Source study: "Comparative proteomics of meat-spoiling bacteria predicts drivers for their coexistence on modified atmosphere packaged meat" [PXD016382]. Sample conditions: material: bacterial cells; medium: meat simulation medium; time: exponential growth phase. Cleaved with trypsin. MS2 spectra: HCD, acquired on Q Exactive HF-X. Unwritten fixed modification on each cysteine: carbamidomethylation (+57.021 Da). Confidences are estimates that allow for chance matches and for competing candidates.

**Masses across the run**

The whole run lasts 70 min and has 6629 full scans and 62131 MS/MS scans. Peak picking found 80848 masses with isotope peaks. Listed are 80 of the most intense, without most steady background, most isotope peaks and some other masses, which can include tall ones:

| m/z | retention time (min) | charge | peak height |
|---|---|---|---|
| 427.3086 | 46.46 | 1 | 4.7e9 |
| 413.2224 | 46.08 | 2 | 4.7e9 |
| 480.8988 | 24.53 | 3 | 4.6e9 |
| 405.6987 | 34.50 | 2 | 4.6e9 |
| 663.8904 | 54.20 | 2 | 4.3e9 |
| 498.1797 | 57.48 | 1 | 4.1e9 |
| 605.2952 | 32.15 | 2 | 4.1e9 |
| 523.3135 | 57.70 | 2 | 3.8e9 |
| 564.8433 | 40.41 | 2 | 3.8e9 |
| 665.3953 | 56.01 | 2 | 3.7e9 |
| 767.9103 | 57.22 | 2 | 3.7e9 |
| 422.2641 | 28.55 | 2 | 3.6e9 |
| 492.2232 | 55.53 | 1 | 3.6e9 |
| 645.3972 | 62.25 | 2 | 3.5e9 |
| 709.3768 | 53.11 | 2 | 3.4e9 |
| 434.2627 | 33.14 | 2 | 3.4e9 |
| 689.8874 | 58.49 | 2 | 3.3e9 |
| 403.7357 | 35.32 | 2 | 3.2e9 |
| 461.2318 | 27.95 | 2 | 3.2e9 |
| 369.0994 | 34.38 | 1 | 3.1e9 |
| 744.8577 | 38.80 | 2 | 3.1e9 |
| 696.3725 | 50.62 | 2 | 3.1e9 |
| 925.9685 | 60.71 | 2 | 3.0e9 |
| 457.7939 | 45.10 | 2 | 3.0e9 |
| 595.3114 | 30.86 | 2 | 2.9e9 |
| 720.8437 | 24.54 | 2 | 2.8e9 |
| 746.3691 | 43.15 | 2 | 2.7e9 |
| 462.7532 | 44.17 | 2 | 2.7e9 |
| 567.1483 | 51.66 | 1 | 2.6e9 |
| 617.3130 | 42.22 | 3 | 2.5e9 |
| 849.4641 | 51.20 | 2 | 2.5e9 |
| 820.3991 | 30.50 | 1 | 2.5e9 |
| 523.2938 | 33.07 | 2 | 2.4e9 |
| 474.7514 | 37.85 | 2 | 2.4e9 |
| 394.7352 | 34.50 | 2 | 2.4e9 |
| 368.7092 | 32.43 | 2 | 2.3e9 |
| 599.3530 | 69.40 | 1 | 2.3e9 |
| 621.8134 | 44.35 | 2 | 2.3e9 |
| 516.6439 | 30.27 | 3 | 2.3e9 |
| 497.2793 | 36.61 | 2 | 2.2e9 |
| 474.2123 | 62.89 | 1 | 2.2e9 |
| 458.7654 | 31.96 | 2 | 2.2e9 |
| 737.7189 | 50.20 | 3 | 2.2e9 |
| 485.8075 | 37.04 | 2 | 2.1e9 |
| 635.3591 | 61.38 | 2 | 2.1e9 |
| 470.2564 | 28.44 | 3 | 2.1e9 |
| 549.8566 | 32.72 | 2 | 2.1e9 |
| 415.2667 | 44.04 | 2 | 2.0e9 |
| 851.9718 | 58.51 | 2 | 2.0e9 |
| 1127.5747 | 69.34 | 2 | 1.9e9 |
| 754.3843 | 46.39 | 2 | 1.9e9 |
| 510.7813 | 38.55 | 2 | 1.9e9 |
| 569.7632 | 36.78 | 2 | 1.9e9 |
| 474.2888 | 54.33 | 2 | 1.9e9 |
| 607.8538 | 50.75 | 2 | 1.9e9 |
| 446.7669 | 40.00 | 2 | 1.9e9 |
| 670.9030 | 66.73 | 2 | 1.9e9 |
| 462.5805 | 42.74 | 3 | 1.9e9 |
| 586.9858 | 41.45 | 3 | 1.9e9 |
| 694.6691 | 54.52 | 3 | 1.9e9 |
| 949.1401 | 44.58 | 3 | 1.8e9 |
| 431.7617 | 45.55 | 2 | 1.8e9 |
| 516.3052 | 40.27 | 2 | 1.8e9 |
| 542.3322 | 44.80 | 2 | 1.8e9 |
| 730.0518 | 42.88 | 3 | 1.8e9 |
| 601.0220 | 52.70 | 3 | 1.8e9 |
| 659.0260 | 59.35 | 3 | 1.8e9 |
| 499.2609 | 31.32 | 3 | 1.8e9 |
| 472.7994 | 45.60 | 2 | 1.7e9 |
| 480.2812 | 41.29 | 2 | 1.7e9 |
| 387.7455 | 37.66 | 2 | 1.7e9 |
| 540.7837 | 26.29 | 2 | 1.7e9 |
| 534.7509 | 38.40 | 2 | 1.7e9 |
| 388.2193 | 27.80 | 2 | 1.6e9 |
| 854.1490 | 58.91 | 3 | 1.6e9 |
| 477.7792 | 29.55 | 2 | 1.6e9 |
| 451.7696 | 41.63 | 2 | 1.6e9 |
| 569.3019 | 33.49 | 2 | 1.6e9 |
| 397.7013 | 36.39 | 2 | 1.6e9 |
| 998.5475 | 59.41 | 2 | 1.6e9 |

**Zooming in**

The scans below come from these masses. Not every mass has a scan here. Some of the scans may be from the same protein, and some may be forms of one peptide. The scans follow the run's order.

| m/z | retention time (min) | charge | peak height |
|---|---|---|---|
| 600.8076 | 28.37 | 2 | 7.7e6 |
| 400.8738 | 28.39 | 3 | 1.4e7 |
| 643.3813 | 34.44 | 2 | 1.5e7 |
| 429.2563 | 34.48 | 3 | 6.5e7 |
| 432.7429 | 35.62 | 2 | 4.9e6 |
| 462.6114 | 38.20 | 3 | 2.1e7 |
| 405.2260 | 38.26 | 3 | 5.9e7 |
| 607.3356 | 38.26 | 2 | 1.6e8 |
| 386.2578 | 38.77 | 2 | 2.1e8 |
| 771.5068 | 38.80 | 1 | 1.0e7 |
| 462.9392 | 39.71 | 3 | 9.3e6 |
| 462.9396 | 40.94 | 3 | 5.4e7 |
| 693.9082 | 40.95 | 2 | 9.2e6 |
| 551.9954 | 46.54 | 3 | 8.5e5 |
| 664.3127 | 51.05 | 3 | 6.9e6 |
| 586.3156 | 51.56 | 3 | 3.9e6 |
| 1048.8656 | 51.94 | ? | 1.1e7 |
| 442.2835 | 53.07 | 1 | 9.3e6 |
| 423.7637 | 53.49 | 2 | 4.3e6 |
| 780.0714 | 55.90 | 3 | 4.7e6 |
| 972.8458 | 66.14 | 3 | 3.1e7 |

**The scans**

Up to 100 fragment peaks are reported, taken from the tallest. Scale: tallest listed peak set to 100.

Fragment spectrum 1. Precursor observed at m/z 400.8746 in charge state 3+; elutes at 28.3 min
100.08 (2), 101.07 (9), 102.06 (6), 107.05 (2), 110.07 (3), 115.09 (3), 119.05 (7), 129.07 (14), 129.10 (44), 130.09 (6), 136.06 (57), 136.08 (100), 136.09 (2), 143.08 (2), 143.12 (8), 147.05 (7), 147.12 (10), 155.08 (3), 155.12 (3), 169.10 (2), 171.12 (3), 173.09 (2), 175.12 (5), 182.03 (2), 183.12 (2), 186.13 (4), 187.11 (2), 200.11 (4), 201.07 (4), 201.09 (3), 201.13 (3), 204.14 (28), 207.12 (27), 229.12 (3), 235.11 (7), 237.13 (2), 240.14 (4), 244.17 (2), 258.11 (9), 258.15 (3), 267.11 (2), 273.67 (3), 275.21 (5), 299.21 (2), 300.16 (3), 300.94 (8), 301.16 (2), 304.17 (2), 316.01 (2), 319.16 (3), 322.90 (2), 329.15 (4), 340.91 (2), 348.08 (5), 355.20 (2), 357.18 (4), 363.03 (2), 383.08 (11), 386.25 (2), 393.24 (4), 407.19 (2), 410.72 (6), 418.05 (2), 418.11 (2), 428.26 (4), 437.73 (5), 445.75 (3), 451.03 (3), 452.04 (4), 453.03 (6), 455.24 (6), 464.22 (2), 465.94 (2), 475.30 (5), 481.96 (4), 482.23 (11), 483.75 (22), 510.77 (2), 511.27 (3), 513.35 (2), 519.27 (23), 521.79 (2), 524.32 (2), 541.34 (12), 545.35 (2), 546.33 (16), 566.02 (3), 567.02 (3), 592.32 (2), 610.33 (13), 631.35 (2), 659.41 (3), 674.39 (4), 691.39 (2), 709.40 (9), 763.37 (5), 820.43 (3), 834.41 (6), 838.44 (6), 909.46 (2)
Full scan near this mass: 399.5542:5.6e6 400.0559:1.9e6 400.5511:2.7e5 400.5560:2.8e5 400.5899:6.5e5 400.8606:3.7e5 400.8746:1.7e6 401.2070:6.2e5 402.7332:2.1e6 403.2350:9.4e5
Fragment annotation: 147.12 (y1) | 204.14 (y2) | 319.16 (y3) | 482.23 (y4) | 610.33 (y5) | 709.40 (y6) | 355.20 (y6^2) | 838.44 (y7) | 455.24 (y8^2) | 483.75 (y9^2) | 519.27 (y10^2) | 235.11 (b2) | 129.10 (y1-H2O) | 130.09 (y1-NH3) | 186.13 (y2-H2O) | 187.11 (y2-NH3) | 301.16 (y3-H2O) | 464.22 (y4-H2O) | 691.39 (y6-H2O) | 820.43 (y7-H2O) | 410.72 (y7-H2O^2) | 207.12 (a2) | 101.07 (internal AG-CO) | 129.07 (internal AG) | 173.09 (internal AE-CO) | 200.11 (internal AGA) | 201.09 (internal AE) | 201.13 (internal EV-CO) | 229.12 (internal EV) | 258.11 (internal GAE) | 300.16 (internal AEV) | 329.15 (internal AGAE) | 357.18 (internal GAEV) | 407.19 (internal KYD) | 428.26 (internal AEVK) | 102.06 (imm(E)) | 136.08 (imm(Y))
Match: YAGAEVKYDGK - high

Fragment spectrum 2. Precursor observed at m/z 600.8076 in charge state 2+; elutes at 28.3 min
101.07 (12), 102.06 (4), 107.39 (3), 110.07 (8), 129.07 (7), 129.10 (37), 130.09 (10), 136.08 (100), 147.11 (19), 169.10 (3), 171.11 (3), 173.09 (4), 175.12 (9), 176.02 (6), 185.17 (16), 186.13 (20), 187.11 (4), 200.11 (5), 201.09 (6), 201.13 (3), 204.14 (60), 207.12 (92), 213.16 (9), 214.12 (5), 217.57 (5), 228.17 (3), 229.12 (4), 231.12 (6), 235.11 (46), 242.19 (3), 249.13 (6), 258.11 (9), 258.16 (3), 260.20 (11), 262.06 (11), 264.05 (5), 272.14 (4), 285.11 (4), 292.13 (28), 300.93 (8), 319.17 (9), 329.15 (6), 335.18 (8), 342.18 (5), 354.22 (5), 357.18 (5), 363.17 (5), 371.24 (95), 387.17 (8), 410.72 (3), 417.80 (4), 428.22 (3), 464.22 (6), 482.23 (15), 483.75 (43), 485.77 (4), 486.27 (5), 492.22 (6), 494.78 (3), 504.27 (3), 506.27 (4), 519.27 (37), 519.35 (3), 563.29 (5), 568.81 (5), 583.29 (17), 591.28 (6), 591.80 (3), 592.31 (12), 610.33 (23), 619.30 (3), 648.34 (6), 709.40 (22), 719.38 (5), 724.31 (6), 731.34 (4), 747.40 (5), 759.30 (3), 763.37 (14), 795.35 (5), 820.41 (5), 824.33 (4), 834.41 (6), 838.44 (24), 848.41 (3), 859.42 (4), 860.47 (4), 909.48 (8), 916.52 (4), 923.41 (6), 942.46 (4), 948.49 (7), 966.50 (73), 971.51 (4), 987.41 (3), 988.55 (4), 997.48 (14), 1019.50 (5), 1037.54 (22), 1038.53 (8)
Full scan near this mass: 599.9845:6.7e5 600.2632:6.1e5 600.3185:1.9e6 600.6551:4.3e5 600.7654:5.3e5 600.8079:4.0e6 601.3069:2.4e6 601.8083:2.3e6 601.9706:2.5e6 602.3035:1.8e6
Same neutral mass as scan 1, in a different charge state and at about the same time. Shared peaks include scan 1's y2, y3, y4, y5, y6, y7, y9^2 and y10^2.
Fragment annotation: 147.11 (y1) | 204.14 (y2) | 319.17 (y3) | 482.23 (y4) | 610.33 (y5) | 709.40 (y6) | 838.44 (y7) | 909.48 (y8) | 966.50 (y9) | 483.75 (y9^2) | 1037.54 (y10) | 519.27 (y10^2) | 235.11 (b2) | 292.13 (b3) | 363.17 (b4) | 492.22 (b5) | 591.28 (b6) | 719.38 (b7) | 997.48 (b9) | 129.10 (y1-H2O) | 130.09 (y1-NH3) | 186.13 (y2-H2O) | 187.11 (y2-NH3) | 464.22 (y4-H2O) | 410.72 (y7-H2O^2) | 948.49 (y9-H2O) | 207.12 (a2) | 335.18 (a4) | 563.29 (a6) | 591.80 (precursor-H2O^2) | 101.07 (internal AG-CO) | 129.07 (internal AG) | 173.09 (internal AE-CO) | 200.11 (internal AGA) | 201.09 (internal AE) | 201.13 (internal EV-CO) | 228.17 (internal VK) | 229.12 (internal EV) | 258.11 (internal GAE) | 329.15 (internal AGAE) | 357.18 (internal GAEV) | 506.27 (internal VKYD) | 102.06 (imm(E)) | 136.08 (imm(Y))
Match: YAGAEVKYDGK - high

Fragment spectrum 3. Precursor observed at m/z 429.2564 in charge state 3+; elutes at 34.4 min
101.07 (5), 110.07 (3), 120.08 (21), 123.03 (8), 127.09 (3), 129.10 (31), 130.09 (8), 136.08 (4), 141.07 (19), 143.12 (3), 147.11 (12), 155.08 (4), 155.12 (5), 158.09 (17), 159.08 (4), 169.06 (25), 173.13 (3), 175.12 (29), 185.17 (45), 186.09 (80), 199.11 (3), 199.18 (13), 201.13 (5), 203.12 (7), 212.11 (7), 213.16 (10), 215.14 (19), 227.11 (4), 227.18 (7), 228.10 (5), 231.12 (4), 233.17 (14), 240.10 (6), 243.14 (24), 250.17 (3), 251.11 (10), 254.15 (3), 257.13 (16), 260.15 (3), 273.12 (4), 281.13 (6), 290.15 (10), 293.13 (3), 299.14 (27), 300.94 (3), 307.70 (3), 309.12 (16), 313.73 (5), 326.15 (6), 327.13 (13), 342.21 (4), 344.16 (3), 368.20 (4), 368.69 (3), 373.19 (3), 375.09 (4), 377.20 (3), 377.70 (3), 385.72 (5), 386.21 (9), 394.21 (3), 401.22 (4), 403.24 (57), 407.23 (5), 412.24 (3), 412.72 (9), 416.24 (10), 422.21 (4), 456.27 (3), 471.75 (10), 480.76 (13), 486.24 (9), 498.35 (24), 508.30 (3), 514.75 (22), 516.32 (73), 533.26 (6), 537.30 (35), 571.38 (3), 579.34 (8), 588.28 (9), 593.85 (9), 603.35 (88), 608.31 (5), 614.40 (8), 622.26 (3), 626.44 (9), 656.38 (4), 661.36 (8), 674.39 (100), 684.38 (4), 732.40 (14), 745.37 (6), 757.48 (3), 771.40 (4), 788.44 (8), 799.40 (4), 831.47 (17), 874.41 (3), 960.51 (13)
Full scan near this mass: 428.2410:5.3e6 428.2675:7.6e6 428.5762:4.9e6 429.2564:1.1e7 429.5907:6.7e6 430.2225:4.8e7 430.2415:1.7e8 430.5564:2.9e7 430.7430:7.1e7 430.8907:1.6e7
Fragment annotation: 147.11 (y1) | 533.26 (y4) | 661.36 (y5) | 732.40 (y6) | 831.47 (y7) | 416.24 (y7^2) | 960.51 (y8) | 480.76 (y8^2) | 537.30 (y9^2) | 593.85 (y10^2) | 213.16 (b2) | 129.10 (y1-H2O) | 130.09 (y1-NH3) | 386.21 (y3-H2O) | 407.23 (y7-H2O^2) | 471.75 (y8-H2O^2) | 185.17 (a2) | 101.07 (imm(Q))
Match: VIIEVAKEQEK - high
Likely interfering peptide: ANASILDR (2+, m/z 430.24): 175.12 (y1) | 186.09 (b2) | 257.13 (b3) | 290.15 (y2) | 344.16 (b4) | 403.24 (y3) | 516.32 (y4) | 603.35 (y5) | 674.39 (y6) | 788.44 (y7)

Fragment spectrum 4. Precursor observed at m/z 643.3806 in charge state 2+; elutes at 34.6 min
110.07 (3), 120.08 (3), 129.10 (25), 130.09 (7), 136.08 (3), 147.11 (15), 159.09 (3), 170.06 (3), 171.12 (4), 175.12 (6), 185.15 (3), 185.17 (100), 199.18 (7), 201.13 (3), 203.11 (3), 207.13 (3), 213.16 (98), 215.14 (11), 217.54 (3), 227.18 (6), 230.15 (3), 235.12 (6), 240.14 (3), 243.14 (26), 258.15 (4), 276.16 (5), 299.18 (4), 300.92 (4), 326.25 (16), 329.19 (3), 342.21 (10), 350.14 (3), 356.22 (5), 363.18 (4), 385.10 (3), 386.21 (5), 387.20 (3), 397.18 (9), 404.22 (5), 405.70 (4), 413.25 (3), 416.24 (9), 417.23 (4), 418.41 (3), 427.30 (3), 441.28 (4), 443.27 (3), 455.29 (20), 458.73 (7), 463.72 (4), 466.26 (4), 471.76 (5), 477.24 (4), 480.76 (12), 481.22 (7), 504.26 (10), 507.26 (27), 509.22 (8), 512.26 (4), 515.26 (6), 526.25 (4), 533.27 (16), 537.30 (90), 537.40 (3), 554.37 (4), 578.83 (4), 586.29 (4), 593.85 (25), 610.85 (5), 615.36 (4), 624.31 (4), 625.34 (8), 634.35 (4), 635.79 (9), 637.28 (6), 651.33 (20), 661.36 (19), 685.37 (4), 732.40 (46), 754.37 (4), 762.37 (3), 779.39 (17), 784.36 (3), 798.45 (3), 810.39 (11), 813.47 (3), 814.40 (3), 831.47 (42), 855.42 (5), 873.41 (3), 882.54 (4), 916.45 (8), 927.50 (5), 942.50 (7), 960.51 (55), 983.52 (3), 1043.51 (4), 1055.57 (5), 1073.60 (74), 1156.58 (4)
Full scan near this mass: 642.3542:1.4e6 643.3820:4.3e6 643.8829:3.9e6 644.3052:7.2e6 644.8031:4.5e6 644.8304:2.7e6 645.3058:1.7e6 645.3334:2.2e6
The same neutral mass as scan 3, at another charge and at about the same time. Shared peaks include that scan's y5, y6, y7, y7^2, y8, y8^2, y9^2 and y10^2.
Fragment annotation: 147.11 (y1) | 276.16 (y2) | 404.22 (y3) | 533.27 (y4) | 661.36 (y5) | 732.40 (y6) | 831.47 (y7) | 416.24 (y7^2) | 960.51 (y8) | 480.76 (y8^2) | 1073.60 (y9) | 537.30 (y9^2) | 593.85 (y10^2) | 213.16 (b2) | 326.25 (b3) | 455.29 (b4) | 554.37 (b5) | 882.54 (b8) | 129.10 (y1-H2O) | 130.09 (y1-NH3) | 258.15 (y2-H2O) | 386.21 (y3-H2O) | 515.26 (y4-H2O) | 813.47 (y7-H2O) | 942.50 (y8-H2O) | 471.76 (y8-H2O^2) | 185.17 (a2) | 427.30 (a4) | 171.12 (internal VA) | 199.18 (internal II-CO) | 215.14 (internal IE-CO) | 227.18 (internal II) | 243.14 (internal IE) | 342.21 (internal IEV) | 356.22 (internal IIE) | 413.25 (internal IEVA)
Match: VIIEVAKEQEK - high

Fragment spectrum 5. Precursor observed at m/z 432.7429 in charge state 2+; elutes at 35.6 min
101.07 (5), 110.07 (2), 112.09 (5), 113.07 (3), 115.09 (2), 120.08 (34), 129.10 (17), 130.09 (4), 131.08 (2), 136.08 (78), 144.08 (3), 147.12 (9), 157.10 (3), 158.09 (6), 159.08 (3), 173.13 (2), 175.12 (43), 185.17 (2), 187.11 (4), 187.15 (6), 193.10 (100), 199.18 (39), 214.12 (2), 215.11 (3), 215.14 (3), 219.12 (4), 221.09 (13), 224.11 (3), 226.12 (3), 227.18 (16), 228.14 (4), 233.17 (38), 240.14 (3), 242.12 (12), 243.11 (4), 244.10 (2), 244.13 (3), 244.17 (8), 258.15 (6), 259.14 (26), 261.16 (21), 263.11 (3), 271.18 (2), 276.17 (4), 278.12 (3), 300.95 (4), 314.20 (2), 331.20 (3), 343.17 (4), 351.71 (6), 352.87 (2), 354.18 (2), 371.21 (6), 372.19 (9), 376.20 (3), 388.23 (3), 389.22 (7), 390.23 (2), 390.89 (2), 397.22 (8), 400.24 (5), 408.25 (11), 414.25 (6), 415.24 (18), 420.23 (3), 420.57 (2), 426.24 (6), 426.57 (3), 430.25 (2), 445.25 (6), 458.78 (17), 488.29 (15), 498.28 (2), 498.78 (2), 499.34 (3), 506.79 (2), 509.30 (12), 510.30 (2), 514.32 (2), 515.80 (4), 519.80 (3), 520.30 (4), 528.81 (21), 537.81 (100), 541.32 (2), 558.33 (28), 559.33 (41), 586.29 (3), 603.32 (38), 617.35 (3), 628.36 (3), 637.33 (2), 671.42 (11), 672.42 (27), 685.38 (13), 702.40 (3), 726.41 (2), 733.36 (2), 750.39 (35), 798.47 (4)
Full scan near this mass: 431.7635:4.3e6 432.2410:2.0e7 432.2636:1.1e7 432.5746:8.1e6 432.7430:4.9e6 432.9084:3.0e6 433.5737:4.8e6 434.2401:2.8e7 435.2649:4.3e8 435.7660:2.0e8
Fragment annotation: 147.12 (y1) | 389.22 (y3) | 488.29 (y4) | 750.39 (y6) | 261.16 (b2) | 376.20 (b3) | 603.32 (b5) | 129.10 (y1-H2O) | 130.09 (y1-NH3) | 244.13 (y2-NH3) | 371.21 (y3-H2O) | 372.19 (y3-NH3) | 733.36 (y6-NH3) | 586.29 (b5-NH3) | 233.17 (a2) | 101.07 (imm(Q)) | 120.08 (imm(F))
Match: IFDVQNK with an M+1 precursor - high

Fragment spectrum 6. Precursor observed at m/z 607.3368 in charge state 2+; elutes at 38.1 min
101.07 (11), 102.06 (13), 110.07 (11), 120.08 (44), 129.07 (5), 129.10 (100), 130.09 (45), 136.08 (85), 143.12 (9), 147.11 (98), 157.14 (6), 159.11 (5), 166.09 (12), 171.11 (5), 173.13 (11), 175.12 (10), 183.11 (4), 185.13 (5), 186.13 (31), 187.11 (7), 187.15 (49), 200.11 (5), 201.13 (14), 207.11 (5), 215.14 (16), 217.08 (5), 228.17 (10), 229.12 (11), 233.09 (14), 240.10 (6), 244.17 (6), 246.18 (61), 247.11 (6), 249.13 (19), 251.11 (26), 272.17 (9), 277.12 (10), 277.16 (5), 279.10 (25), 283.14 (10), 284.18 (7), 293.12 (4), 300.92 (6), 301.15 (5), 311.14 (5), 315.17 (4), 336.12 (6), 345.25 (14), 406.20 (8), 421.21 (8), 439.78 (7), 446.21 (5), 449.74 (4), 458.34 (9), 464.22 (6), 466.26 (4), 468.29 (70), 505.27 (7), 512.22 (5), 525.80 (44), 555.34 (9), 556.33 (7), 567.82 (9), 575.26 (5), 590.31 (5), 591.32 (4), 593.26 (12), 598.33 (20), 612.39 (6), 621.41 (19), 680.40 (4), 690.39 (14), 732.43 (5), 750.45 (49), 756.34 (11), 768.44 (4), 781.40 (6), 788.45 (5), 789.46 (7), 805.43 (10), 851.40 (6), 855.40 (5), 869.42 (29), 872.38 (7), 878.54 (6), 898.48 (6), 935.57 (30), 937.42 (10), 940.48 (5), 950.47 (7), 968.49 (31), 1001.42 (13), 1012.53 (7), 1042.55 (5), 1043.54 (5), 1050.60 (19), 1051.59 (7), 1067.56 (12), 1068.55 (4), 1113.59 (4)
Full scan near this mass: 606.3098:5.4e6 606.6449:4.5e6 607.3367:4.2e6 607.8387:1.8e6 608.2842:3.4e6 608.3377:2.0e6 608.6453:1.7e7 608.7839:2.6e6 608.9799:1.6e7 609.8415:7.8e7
Fragment annotation: 147.11 (y1) | 246.18 (y2) | 345.25 (y3) | 458.34 (y4) | 621.41 (y5) | 750.45 (y6) | 878.54 (y7) | 439.78 (y7^2) | 935.57 (y8) | 468.29 (y8^2) | 1050.60 (y9) | 525.80 (y9^2) | 279.10 (b2) | 336.12 (b3) | 464.22 (b4) | 593.26 (b5) | 869.42 (b7) | 968.49 (b8) | 1067.56 (b9) | 129.10 (y1-H2O) | 130.09 (y1-NH3) | 228.17 (y2-H2O) | 732.43 (y6-H2O) | 446.21 (b4-H2O) | 575.26 (b5-H2O) | 851.40 (b7-H2O) | 950.47 (b8-H2O) | 251.11 (a2) | 598.33 (precursor-H2O^2) | 186.13 (internal GK) | 277.16 (internal YL) | 293.12 (internal EY) | 301.15 (internal DGK) | 315.17 (internal GKE) | 406.20 (internal EYL) | 421.21 (internal KEY) | 505.27 (internal EYLV) | 102.06 (imm(E)) | 136.08 (imm(Y))
Match: YDGKEYLVVK - high

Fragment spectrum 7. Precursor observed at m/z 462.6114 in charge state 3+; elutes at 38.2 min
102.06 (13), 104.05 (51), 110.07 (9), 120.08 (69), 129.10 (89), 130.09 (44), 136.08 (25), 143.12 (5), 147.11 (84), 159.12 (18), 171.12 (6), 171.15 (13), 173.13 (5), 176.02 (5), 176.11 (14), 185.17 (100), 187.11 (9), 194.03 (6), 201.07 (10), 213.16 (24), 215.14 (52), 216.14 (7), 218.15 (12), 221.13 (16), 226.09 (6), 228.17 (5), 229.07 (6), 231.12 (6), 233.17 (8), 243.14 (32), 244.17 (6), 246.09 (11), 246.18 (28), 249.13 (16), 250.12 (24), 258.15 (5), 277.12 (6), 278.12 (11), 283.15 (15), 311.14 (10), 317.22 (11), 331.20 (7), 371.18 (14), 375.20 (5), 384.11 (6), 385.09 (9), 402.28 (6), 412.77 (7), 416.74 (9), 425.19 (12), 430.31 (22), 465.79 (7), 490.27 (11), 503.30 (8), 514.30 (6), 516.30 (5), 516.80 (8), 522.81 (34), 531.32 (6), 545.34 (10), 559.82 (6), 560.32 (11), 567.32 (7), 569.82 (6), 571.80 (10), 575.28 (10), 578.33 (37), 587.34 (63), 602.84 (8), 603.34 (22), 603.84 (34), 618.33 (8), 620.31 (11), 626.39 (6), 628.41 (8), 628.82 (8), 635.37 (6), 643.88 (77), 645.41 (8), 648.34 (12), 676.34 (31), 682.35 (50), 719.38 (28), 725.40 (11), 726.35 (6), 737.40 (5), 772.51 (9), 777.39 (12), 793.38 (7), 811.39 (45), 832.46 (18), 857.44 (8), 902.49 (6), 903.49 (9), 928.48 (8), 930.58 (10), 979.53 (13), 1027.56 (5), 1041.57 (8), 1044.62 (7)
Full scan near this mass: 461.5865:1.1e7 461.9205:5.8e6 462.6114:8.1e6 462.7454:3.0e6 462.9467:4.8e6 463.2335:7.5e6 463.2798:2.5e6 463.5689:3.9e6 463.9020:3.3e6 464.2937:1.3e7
Fragment annotation: 147.11 (y1) | 246.18 (y2) | 317.22 (y3) | 159.12 (y3^2) | 430.31 (y4) | 545.34 (y5) | 772.51 (y7) | 930.58 (y9) | 465.79 (y9^2) | 1044.62 (y10) | 522.81 (y10^2) | 587.34 (y11^2) | 643.88 (y12^2) | 213.16 (b2) | 129.10 (y1-H2O) | 130.09 (y1-NH3) | 228.17 (y2-H2O) | 626.39 (y6-H2O) | 514.30 (y10-NH3^2) | 578.33 (y11-H2O^2) | 635.37 (y12-NH3^2) | 185.17 (a2) | 102.06 (imm(E))
Match: VLENGTKVDIAVK - high
Likely interfering peptide: MNYFITDKNNK (3+, m/z 463.23): 246.09 (b2) | 375.20 (y3) | 503.30 (y4) | 618.33 (y5) | 719.38 (y6) | 832.46 (y7) | 979.53 (y8)

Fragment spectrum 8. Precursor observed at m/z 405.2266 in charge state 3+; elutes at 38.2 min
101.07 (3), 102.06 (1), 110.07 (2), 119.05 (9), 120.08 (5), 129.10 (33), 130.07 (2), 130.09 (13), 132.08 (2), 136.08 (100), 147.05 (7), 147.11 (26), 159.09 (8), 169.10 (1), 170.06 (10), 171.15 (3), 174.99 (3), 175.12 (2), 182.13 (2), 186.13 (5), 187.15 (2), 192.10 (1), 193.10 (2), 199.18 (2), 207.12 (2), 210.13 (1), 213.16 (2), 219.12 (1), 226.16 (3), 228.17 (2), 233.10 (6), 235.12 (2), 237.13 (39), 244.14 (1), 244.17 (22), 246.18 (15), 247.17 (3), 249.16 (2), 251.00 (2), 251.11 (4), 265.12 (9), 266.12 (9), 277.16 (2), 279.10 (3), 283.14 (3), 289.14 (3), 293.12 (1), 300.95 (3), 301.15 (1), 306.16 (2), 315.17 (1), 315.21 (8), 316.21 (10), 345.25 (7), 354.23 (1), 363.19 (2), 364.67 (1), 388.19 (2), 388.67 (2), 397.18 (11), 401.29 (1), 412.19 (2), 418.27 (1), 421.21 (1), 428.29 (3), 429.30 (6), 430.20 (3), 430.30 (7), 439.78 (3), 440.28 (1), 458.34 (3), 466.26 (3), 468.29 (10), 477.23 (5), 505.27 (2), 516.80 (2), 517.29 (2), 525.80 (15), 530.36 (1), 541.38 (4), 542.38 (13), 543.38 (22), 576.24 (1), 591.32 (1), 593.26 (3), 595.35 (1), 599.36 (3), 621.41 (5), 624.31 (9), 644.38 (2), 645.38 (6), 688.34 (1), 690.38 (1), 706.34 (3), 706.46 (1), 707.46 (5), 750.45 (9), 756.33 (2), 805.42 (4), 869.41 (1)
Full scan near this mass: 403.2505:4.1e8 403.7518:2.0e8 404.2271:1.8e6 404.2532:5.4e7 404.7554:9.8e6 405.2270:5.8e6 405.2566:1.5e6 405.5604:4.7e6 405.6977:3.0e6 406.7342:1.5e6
Same neutral mass as scan 6, in a different charge state and at about the same time. The peaks in common include scan 6's y2, y3, y4, y5, y6, y7^2, y8^2 and y9^2.
Fragment annotation: 147.11 (y1) | 246.18 (y2) | 345.25 (y3) | 458.34 (y4) | 621.41 (y5) | 750.45 (y6) | 439.78 (y7^2) | 468.29 (y8^2) | 525.80 (y9^2) | 279.10 (b2) | 593.26 (b5) | 756.33 (b6) | 869.41 (b7) | 129.10 (y1-H2O) | 130.09 (y1-NH3) | 228.17 (y2-H2O) | 516.80 (y9-H2O^2) | 517.29 (y9-NH3^2) | 576.24 (b5-NH3) | 251.11 (a2) | 301.15 (internal DGK) | 315.17 (internal GKE) | 421.21 (internal KEY) | 430.20 (internal DGKE) | 505.27 (internal EYLV) | 102.06 (imm(E)) | 136.08 (imm(Y))
Match: YDGKEYLVVK - high

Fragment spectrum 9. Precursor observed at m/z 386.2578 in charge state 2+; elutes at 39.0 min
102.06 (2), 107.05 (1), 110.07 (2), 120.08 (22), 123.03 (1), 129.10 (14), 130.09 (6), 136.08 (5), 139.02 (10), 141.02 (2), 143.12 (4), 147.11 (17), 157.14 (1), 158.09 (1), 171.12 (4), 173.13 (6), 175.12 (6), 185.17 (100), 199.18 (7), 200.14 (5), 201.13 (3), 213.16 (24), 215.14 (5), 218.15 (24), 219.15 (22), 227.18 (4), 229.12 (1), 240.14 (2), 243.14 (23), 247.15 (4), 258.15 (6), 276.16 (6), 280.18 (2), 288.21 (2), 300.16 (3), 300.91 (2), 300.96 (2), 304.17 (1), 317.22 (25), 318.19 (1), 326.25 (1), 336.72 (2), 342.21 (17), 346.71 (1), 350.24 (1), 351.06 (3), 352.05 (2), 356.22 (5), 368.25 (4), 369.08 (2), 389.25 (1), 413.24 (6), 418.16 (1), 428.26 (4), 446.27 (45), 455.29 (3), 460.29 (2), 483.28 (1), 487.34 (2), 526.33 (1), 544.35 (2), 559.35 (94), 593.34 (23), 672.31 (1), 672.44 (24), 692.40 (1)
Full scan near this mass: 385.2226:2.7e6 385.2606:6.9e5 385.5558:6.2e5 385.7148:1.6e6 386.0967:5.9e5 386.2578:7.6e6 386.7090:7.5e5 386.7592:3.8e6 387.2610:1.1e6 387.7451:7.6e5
Relative to scan 4, this peptide measures about 514.25 Da lighter. Recurring here: that scan's b2, b3, b4 and y1. Shifted by that mass, divided by the ion's charge: scan 4's y6 to 218.15 (y2 here), y7 to 317.22 (y3 here), y8 to 446.27 (y4 here), y9 to 559.35 (y5 here), y9^2 to 280.18 (y5^2 here).
Fragment annotation: 147.11 (y1) | 218.15 (y2) | 317.22 (y3) | 446.27 (y4) | 559.35 (y5) | 280.18 (y5^2) | 672.44 (y6) | 336.72 (y6^2) | 213.16 (b2) | 326.25 (b3) | 455.29 (b4) | 129.10 (y1-H2O) | 130.09 (y1-NH3) | 200.14 (y2-H2O) | 201.13 (y2-NH3) | 428.26 (y4-H2O) | 185.17 (a2) | 143.12 (internal VA-CO) | 171.12 (internal VA) | 199.18 (internal II-CO) | 215.14 (internal IE-CO) | 227.18 (internal II) | 229.12 (internal EV) | 243.14 (internal IE) | 300.16 (internal EVA) | 342.21 (internal IEV) | 356.22 (internal IIE) | 413.24 (internal IEVA) | 102.06 (imm(E))
Match: VIIEVAK - high

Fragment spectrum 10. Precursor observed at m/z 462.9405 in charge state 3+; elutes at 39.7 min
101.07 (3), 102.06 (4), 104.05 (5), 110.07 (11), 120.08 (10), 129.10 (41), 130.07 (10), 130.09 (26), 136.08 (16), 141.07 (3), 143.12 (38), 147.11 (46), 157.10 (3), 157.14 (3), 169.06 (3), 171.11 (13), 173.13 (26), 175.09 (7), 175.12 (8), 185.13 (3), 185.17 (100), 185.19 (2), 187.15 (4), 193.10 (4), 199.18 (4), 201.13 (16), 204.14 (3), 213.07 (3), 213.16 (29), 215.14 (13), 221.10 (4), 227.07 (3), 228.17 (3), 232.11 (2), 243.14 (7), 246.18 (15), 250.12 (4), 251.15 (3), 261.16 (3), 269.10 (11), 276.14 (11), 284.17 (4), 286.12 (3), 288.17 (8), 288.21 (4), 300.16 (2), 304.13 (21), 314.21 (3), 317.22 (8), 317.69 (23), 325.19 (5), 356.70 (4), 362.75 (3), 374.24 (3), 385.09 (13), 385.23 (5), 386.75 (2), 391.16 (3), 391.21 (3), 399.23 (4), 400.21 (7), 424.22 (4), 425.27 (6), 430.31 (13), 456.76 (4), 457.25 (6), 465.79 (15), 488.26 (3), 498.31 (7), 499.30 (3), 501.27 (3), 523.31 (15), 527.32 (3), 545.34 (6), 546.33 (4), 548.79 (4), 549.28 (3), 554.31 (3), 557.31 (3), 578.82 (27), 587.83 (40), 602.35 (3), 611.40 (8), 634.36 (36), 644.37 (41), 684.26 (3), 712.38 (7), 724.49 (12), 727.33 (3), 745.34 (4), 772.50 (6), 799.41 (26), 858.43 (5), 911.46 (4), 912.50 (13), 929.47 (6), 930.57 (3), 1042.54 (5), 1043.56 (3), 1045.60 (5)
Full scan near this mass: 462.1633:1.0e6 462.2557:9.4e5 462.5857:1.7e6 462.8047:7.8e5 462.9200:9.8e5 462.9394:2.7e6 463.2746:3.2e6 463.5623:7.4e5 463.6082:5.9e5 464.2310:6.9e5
Relative to scan 7, this peptide measures about 0.99 Da heavier. Shared peaks include scan 7's y1, y2, y3, y4, y5, y7, y9 and y9^2. Shifted by that mass, divided by the ion's charge: that scan's y10 to 1045.60, y10^2 to 523.31, y11^2 to 587.83, y12^2 to 644.37.
Fragment annotation: 147.11 (y1) | 246.18 (y2) | 317.22 (y3) | 430.31 (y4) | 545.34 (y5) | 772.50 (y7) | 386.75 (y7^2) | 930.57 (y9) | 465.79 (y9^2) | 1045.60 (y10) | 523.31 (y10^2) | 587.83 (y11^2) | 644.37 (y12^2) | 213.16 (b2) | 129.10 (y1-H2O) | 130.09 (y1-NH3) | 228.17 (y2-H2O) | 527.32 (y5-H2O) | 578.82 (y11-H2O^2) | 185.17 (a2) | 314.21 (a3) | 143.12 (internal AV-CO) | 157.14 (internal IA-CO) | 171.11 (internal AV) | 185.13 (internal IA) | 215.14 (internal LE-CO) | 243.14 (internal LE) | 300.16 (internal DIA) | 399.23 (internal VDIA) | 102.06 (imm(E))
Match: VLEN[+0.9840]GTKVDIAVK - high

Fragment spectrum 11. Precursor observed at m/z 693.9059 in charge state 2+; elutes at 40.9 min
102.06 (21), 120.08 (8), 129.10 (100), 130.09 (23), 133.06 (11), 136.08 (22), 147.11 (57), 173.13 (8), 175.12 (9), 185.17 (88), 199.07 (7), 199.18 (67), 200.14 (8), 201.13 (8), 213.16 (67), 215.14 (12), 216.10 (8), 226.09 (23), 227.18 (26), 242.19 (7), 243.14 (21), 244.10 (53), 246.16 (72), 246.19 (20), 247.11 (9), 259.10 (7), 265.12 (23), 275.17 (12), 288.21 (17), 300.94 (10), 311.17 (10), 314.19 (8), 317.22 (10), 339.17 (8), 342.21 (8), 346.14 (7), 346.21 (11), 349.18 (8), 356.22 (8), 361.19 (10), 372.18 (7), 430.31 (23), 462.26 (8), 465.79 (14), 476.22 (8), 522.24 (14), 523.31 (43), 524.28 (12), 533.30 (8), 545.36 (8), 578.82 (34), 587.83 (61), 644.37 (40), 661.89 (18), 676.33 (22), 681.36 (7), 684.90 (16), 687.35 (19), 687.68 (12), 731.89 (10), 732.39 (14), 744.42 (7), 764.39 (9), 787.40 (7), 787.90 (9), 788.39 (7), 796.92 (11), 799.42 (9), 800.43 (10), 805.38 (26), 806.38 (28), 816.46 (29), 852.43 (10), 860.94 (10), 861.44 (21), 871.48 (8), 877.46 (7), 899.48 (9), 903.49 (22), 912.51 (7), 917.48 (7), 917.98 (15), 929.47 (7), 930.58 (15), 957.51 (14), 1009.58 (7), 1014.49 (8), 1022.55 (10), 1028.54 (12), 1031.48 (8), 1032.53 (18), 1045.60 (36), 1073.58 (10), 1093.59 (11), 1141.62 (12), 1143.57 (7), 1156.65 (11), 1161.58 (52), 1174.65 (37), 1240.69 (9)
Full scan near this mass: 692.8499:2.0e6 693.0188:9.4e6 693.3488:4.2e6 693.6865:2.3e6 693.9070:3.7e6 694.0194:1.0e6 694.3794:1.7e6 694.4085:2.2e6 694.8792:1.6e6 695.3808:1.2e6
Same neutral mass as scan 10, at another charge. Shared peaks include that scan's y3, y4, y9, y9^2, y10, y10^2, y11^2 and y12^2.
Fragment annotation: 147.11 (y1) | 246.19 (y2) | 317.22 (y3) | 430.31 (y4) | 930.58 (y9) | 465.79 (y9^2) | 1045.60 (y10) | 523.31 (y10^2) | 1174.65 (y11) | 587.83 (y11^2) | 644.37 (y12^2) | 213.16 (b2) | 342.21 (b3) | 957.51 (b9) | 1141.62 (b11) | 1240.69 (b12) | 129.10 (y1-H2O) | 130.09 (y1-NH3) | 578.82 (y11-H2O^2) | 185.17 (a2) | 684.90 (precursor-H2O^2) | 102.06 (imm(E))
Match: VLEN[+0.9840]GTKVDIAVK - high

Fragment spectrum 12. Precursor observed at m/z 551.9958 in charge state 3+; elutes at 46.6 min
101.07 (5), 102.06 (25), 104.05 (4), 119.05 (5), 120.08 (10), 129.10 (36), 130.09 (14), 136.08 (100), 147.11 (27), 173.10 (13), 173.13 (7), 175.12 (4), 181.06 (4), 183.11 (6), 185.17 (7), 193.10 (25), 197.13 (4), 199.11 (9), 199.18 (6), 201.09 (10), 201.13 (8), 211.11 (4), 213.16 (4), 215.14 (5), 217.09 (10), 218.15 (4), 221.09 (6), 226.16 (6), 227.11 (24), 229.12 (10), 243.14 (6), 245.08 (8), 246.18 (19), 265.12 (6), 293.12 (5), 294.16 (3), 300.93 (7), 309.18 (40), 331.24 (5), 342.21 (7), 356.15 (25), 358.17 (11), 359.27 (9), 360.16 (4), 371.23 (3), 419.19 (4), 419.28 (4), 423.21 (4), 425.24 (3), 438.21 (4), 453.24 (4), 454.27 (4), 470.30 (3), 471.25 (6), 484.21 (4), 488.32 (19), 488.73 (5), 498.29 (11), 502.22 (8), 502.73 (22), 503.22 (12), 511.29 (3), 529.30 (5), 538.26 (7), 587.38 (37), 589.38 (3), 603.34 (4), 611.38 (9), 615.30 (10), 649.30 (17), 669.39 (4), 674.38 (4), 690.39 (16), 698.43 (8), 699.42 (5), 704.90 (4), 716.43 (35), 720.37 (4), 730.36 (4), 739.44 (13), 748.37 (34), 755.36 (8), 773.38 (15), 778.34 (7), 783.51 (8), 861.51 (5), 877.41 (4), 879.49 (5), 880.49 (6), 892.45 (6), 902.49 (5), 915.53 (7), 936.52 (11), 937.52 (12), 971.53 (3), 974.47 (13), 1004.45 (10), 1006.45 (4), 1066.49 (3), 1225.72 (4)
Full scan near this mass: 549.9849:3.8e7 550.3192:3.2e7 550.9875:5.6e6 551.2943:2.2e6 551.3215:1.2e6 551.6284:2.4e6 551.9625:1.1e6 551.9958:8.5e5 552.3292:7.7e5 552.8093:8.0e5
Fragment annotation: 147.11 (y1) | 218.15 (y2) | 331.24 (y3) | 690.39 (y6) | 915.53 (y8) | 498.29 (b4) | 611.38 (b5) | 739.44 (b6) | 129.10 (y1-H2O) | 130.09 (y1-NH3) | 201.13 (y2-NH3) | 175.12 (b3-H2O^2) | 101.07 (imm(Q)) | 104.05 (imm(M)) | 120.08 (imm(F))
Match: RIPMIQPKPFDLAK - fairly high
Likely interfering peptide: DEKELTGYEVEIVK (3+, m/z 551.29): 245.08 (b2) | 246.18 (y2) | 359.27 (y3) | 488.32 (y4) | 502.22 (b4) | 587.38 (y5) | 716.43 (y6) | 773.38 (b7) | 936.52 (y8)

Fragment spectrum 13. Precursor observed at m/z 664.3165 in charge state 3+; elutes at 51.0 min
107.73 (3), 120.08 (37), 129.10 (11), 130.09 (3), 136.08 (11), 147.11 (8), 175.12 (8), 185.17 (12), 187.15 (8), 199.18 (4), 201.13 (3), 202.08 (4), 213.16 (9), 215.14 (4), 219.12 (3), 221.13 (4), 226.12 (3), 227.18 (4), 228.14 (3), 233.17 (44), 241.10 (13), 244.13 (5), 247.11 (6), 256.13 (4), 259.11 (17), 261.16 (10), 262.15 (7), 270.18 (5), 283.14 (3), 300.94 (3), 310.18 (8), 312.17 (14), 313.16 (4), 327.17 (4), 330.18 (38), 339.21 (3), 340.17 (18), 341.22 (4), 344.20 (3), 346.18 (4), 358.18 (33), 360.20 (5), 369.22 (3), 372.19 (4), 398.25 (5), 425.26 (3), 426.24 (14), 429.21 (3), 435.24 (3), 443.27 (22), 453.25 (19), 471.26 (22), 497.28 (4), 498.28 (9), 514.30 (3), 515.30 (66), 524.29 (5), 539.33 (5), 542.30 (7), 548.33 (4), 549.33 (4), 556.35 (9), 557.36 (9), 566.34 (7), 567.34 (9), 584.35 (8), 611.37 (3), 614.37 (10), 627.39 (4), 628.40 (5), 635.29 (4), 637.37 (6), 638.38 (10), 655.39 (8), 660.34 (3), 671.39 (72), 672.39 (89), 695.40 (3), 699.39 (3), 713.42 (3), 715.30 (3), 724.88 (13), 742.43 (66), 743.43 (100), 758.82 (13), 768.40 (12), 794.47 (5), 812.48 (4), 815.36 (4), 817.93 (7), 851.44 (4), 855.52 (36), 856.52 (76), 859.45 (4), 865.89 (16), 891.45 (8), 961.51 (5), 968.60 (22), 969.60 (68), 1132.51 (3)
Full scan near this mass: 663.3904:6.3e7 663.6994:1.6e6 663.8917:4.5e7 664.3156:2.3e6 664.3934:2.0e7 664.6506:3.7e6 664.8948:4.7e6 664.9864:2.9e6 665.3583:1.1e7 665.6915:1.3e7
Fragment annotation: 147.11 (y1) | 310.18 (y2) | 1132.51 (y9) | 635.29 (y10^2) | 715.30 (y11^2) | 758.82 (y12^2) | 815.36 (y13^2) | 865.89 (y14^2) | 261.16 (b2) | 129.10 (y1-H2O) | 130.09 (y1-NH3) | 344.20 (b3-H2O) | 233.17 (a2) | 120.08 (imm(F)) | 136.08 (imm(Y))
Match: FITISCHDCGFTELYK - fairly high
Likely interfering peptide: GGSGVLLAGVPGVSR (2+, m/z 663.39): 175.12 (y1) | 202.08 (b3) | 259.11 (b4) | 262.15 (y2) | 358.18 (b5) | 471.26 (b6) | 515.30 (y5) | 584.35 (b7) | 614.37 (y6) | 655.39 (b8) | 671.39 (y7) | 742.43 (y8) | 855.52 (y9) | 968.60 (y10)

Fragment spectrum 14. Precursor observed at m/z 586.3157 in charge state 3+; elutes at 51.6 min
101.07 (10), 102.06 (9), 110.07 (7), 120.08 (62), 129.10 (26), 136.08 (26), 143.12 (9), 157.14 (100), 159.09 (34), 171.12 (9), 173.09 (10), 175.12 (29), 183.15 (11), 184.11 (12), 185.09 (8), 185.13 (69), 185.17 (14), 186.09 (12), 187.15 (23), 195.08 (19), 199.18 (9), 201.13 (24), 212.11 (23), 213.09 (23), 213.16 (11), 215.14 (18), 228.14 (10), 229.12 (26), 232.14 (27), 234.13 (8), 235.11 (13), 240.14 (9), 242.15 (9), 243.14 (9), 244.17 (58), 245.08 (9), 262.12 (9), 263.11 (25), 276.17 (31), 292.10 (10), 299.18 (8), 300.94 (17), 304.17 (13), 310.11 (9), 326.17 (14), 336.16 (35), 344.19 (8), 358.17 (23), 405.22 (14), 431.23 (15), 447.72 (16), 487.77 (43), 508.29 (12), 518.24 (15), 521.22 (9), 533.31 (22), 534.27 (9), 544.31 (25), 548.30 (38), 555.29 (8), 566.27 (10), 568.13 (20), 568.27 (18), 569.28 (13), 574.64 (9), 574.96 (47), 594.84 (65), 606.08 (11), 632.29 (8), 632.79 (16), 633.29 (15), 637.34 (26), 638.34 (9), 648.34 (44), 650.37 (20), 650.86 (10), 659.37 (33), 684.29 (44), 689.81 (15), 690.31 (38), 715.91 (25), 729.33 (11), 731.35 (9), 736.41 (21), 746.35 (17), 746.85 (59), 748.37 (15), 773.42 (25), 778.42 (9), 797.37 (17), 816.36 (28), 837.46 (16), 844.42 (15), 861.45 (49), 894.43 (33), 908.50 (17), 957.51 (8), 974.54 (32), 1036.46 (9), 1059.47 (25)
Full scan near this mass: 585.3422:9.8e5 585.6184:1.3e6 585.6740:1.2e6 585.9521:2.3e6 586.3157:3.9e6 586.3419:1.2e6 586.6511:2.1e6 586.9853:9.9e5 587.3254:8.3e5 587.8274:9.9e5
Fragment annotation: 175.12 (y1) | 276.17 (y2) | 405.22 (y3) | 533.31 (y4) | 648.34 (y5) | 861.45 (y7) | 431.23 (y7^2) | 974.54 (y8) | 487.77 (y8^2) | 544.31 (y9^2) | 594.84 (y10^2) | 659.37 (y11^2) | 715.91 (y12^2) | 773.42 (y13^2) | 548.30 (y14^3) | 212.11 (b2) | 844.42 (y7-NH3) | 957.51 (y8-NH3) | 650.86 (y11-NH3^2) | 195.08 (b2-NH3) | 310.11 (b3-NH3) | 184.11 (a2) | 326.17 (internal PDL) | 344.19 (internal LET) | 358.17 (internal DLE) | 102.06 (imm(E))
Match: NPDLETILNVDKETR - high

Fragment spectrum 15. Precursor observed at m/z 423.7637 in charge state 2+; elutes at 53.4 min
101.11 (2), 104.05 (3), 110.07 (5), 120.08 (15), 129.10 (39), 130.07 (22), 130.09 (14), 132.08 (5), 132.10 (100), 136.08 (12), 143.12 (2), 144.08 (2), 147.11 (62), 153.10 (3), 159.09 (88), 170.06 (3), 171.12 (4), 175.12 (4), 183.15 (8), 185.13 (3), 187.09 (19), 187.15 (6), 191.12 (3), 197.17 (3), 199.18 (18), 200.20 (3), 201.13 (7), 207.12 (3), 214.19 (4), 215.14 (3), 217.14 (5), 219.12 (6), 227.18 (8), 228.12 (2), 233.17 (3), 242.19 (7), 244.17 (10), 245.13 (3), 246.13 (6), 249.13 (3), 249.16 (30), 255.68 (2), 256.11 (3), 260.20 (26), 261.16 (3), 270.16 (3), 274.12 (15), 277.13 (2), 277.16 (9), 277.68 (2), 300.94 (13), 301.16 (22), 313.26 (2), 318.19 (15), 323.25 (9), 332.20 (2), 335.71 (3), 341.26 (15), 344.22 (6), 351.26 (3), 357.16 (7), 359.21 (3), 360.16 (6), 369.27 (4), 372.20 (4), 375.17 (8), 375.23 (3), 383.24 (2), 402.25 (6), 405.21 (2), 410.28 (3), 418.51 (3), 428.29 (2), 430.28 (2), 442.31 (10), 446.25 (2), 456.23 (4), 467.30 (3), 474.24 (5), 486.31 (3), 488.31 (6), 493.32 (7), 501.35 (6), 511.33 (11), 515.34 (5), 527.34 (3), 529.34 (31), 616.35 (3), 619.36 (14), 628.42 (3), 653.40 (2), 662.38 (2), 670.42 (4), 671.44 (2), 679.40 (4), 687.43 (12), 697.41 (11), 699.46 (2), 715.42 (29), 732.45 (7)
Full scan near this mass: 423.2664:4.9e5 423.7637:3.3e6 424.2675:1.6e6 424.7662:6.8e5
Fragment annotation: 132.10 (y1) | 318.19 (y2) | 242.19 (b2) | 341.26 (b3) | 442.31 (b4) | 529.34 (b5) | 715.42 (b6) | 323.25 (b3-H2O) | 511.33 (b5-H2O) | 697.41 (b6-H2O) | 101.11 (a1) | 214.19 (a2) | 313.26 (a3) | 501.35 (a5) | 687.43 (a6) | 357.16 (internal TSW-H2O) | 375.17 (internal TSW) | 474.24 (internal VTSW) | 159.09 (imm(W))
Match: KLVTSWL - fairly high

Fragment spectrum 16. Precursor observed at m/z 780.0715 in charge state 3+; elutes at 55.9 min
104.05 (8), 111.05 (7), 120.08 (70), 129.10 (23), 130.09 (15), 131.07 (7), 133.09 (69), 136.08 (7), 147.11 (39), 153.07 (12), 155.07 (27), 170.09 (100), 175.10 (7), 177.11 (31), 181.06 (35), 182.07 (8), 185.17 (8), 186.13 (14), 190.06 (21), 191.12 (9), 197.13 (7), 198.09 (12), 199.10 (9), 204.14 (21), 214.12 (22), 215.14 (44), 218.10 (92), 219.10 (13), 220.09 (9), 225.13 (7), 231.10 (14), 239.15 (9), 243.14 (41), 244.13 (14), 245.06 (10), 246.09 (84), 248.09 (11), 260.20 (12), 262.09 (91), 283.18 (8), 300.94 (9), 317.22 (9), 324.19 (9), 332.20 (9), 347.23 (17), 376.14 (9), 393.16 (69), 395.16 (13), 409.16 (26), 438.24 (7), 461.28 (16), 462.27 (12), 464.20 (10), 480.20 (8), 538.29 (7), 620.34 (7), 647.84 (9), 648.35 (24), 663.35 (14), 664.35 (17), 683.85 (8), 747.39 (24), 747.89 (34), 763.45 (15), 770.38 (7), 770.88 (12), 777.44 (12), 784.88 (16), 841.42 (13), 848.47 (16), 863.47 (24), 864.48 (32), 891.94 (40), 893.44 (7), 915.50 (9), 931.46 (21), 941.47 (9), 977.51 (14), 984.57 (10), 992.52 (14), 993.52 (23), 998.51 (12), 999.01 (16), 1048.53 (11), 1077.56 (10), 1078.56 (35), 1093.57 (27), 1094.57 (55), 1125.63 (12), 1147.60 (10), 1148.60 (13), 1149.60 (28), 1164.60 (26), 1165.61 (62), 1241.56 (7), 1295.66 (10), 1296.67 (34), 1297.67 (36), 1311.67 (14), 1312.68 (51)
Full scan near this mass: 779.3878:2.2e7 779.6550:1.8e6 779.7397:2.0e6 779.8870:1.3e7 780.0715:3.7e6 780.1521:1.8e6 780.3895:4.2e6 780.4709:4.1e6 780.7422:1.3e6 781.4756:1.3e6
Fragment annotation: 147.11 (y1) | 332.20 (y3) | 931.46 (y8) | 1295.66 (y11) | 683.85 (y12^2) | 784.88 (y14^2) | 841.42 (y15^2) | 891.94 (y16^2) | 941.47 (y17^2) | 998.51 (y18^2) | 243.14 (b2) | 129.10 (y1-H2O) | 130.09 (y1-NH3) | 225.13 (b2-H2O) | 324.19 (b3-H2O) | 438.24 (b4-H2O) | 538.29 (b5-NH3) | 215.14 (a2) | 104.05 (imm(M)) | 999.01 (y18^2 13C)
Match: ELVNVTLSDALNHPNWAMGQK with an M+1 precursor - fairly high

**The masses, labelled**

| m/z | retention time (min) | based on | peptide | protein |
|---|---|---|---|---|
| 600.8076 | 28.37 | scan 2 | YAGAEVKYDGK | groES |
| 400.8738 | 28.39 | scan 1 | YAGAEVKYDGK | groES |
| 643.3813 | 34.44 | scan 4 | VIIEVAKEQEK | groES |
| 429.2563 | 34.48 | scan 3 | VIIEVAKEQEK | groES |
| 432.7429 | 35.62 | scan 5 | IFDVQNK with an M+1 precursor | Zinc ribbon domain-containing protein (A0AAW9JM58) |
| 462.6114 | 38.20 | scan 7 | VLENGTKVDIAVK | groES |
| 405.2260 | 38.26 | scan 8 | YDGKEYLVVK | groES |
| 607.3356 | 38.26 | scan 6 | YDGKEYLVVK | groES |
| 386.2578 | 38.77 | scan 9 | VIIEVAK | groES |
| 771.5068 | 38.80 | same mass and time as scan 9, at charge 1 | VIIEVAK | groES |
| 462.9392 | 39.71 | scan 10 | VLEN[+0.9840]GTKVDIAVK | groES |
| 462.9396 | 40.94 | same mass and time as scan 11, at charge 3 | VLEN[+0.9840]GTKVDIAVK | groES |
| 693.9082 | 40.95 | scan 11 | VLEN[+0.9840]GTKVDIAVK | groES |
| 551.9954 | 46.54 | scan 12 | RIPMIQPKPFDLAK | dxr |
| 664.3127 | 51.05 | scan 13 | FITISCHDCGFTELYK | Zinc ribbon domain-containing protein (A0AAW9JM58) |
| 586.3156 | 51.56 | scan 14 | NPDLETILNVDKETR | dxr |
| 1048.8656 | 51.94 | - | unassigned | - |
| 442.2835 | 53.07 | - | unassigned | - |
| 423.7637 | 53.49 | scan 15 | KLVTSWL | dxr |
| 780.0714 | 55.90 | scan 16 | ELVNVTLSDALNHPNWAMGQK with an M+1 precursor | dxr |
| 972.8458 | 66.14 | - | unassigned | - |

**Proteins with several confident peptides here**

- Scans 1, 2, 3, 4, 6, 7, 8, 9, 10 and 11: 5 peptides of Co-chaperonin GroES (groES, A0AAW9JQ77). These scans cover residues 9-19, 47-59 and 69-85 of its 94 residues.
- Scans 5 and 13: 2 peptides of Zinc ribbon domain-containing protein (RAK27_03200, A0AAW9JM58). These scans cover residues 31-37 and 39-54 of its 70 residues.
- Scans 12, 14, 15 and 16: 4 peptides of 1-deoxy-D-xylulose 5-phosphate reductoisomerase (dxr, A0AAW9K0T2). These scans cover residues 183-203, 275-288 and 359-380 of its 380 residues.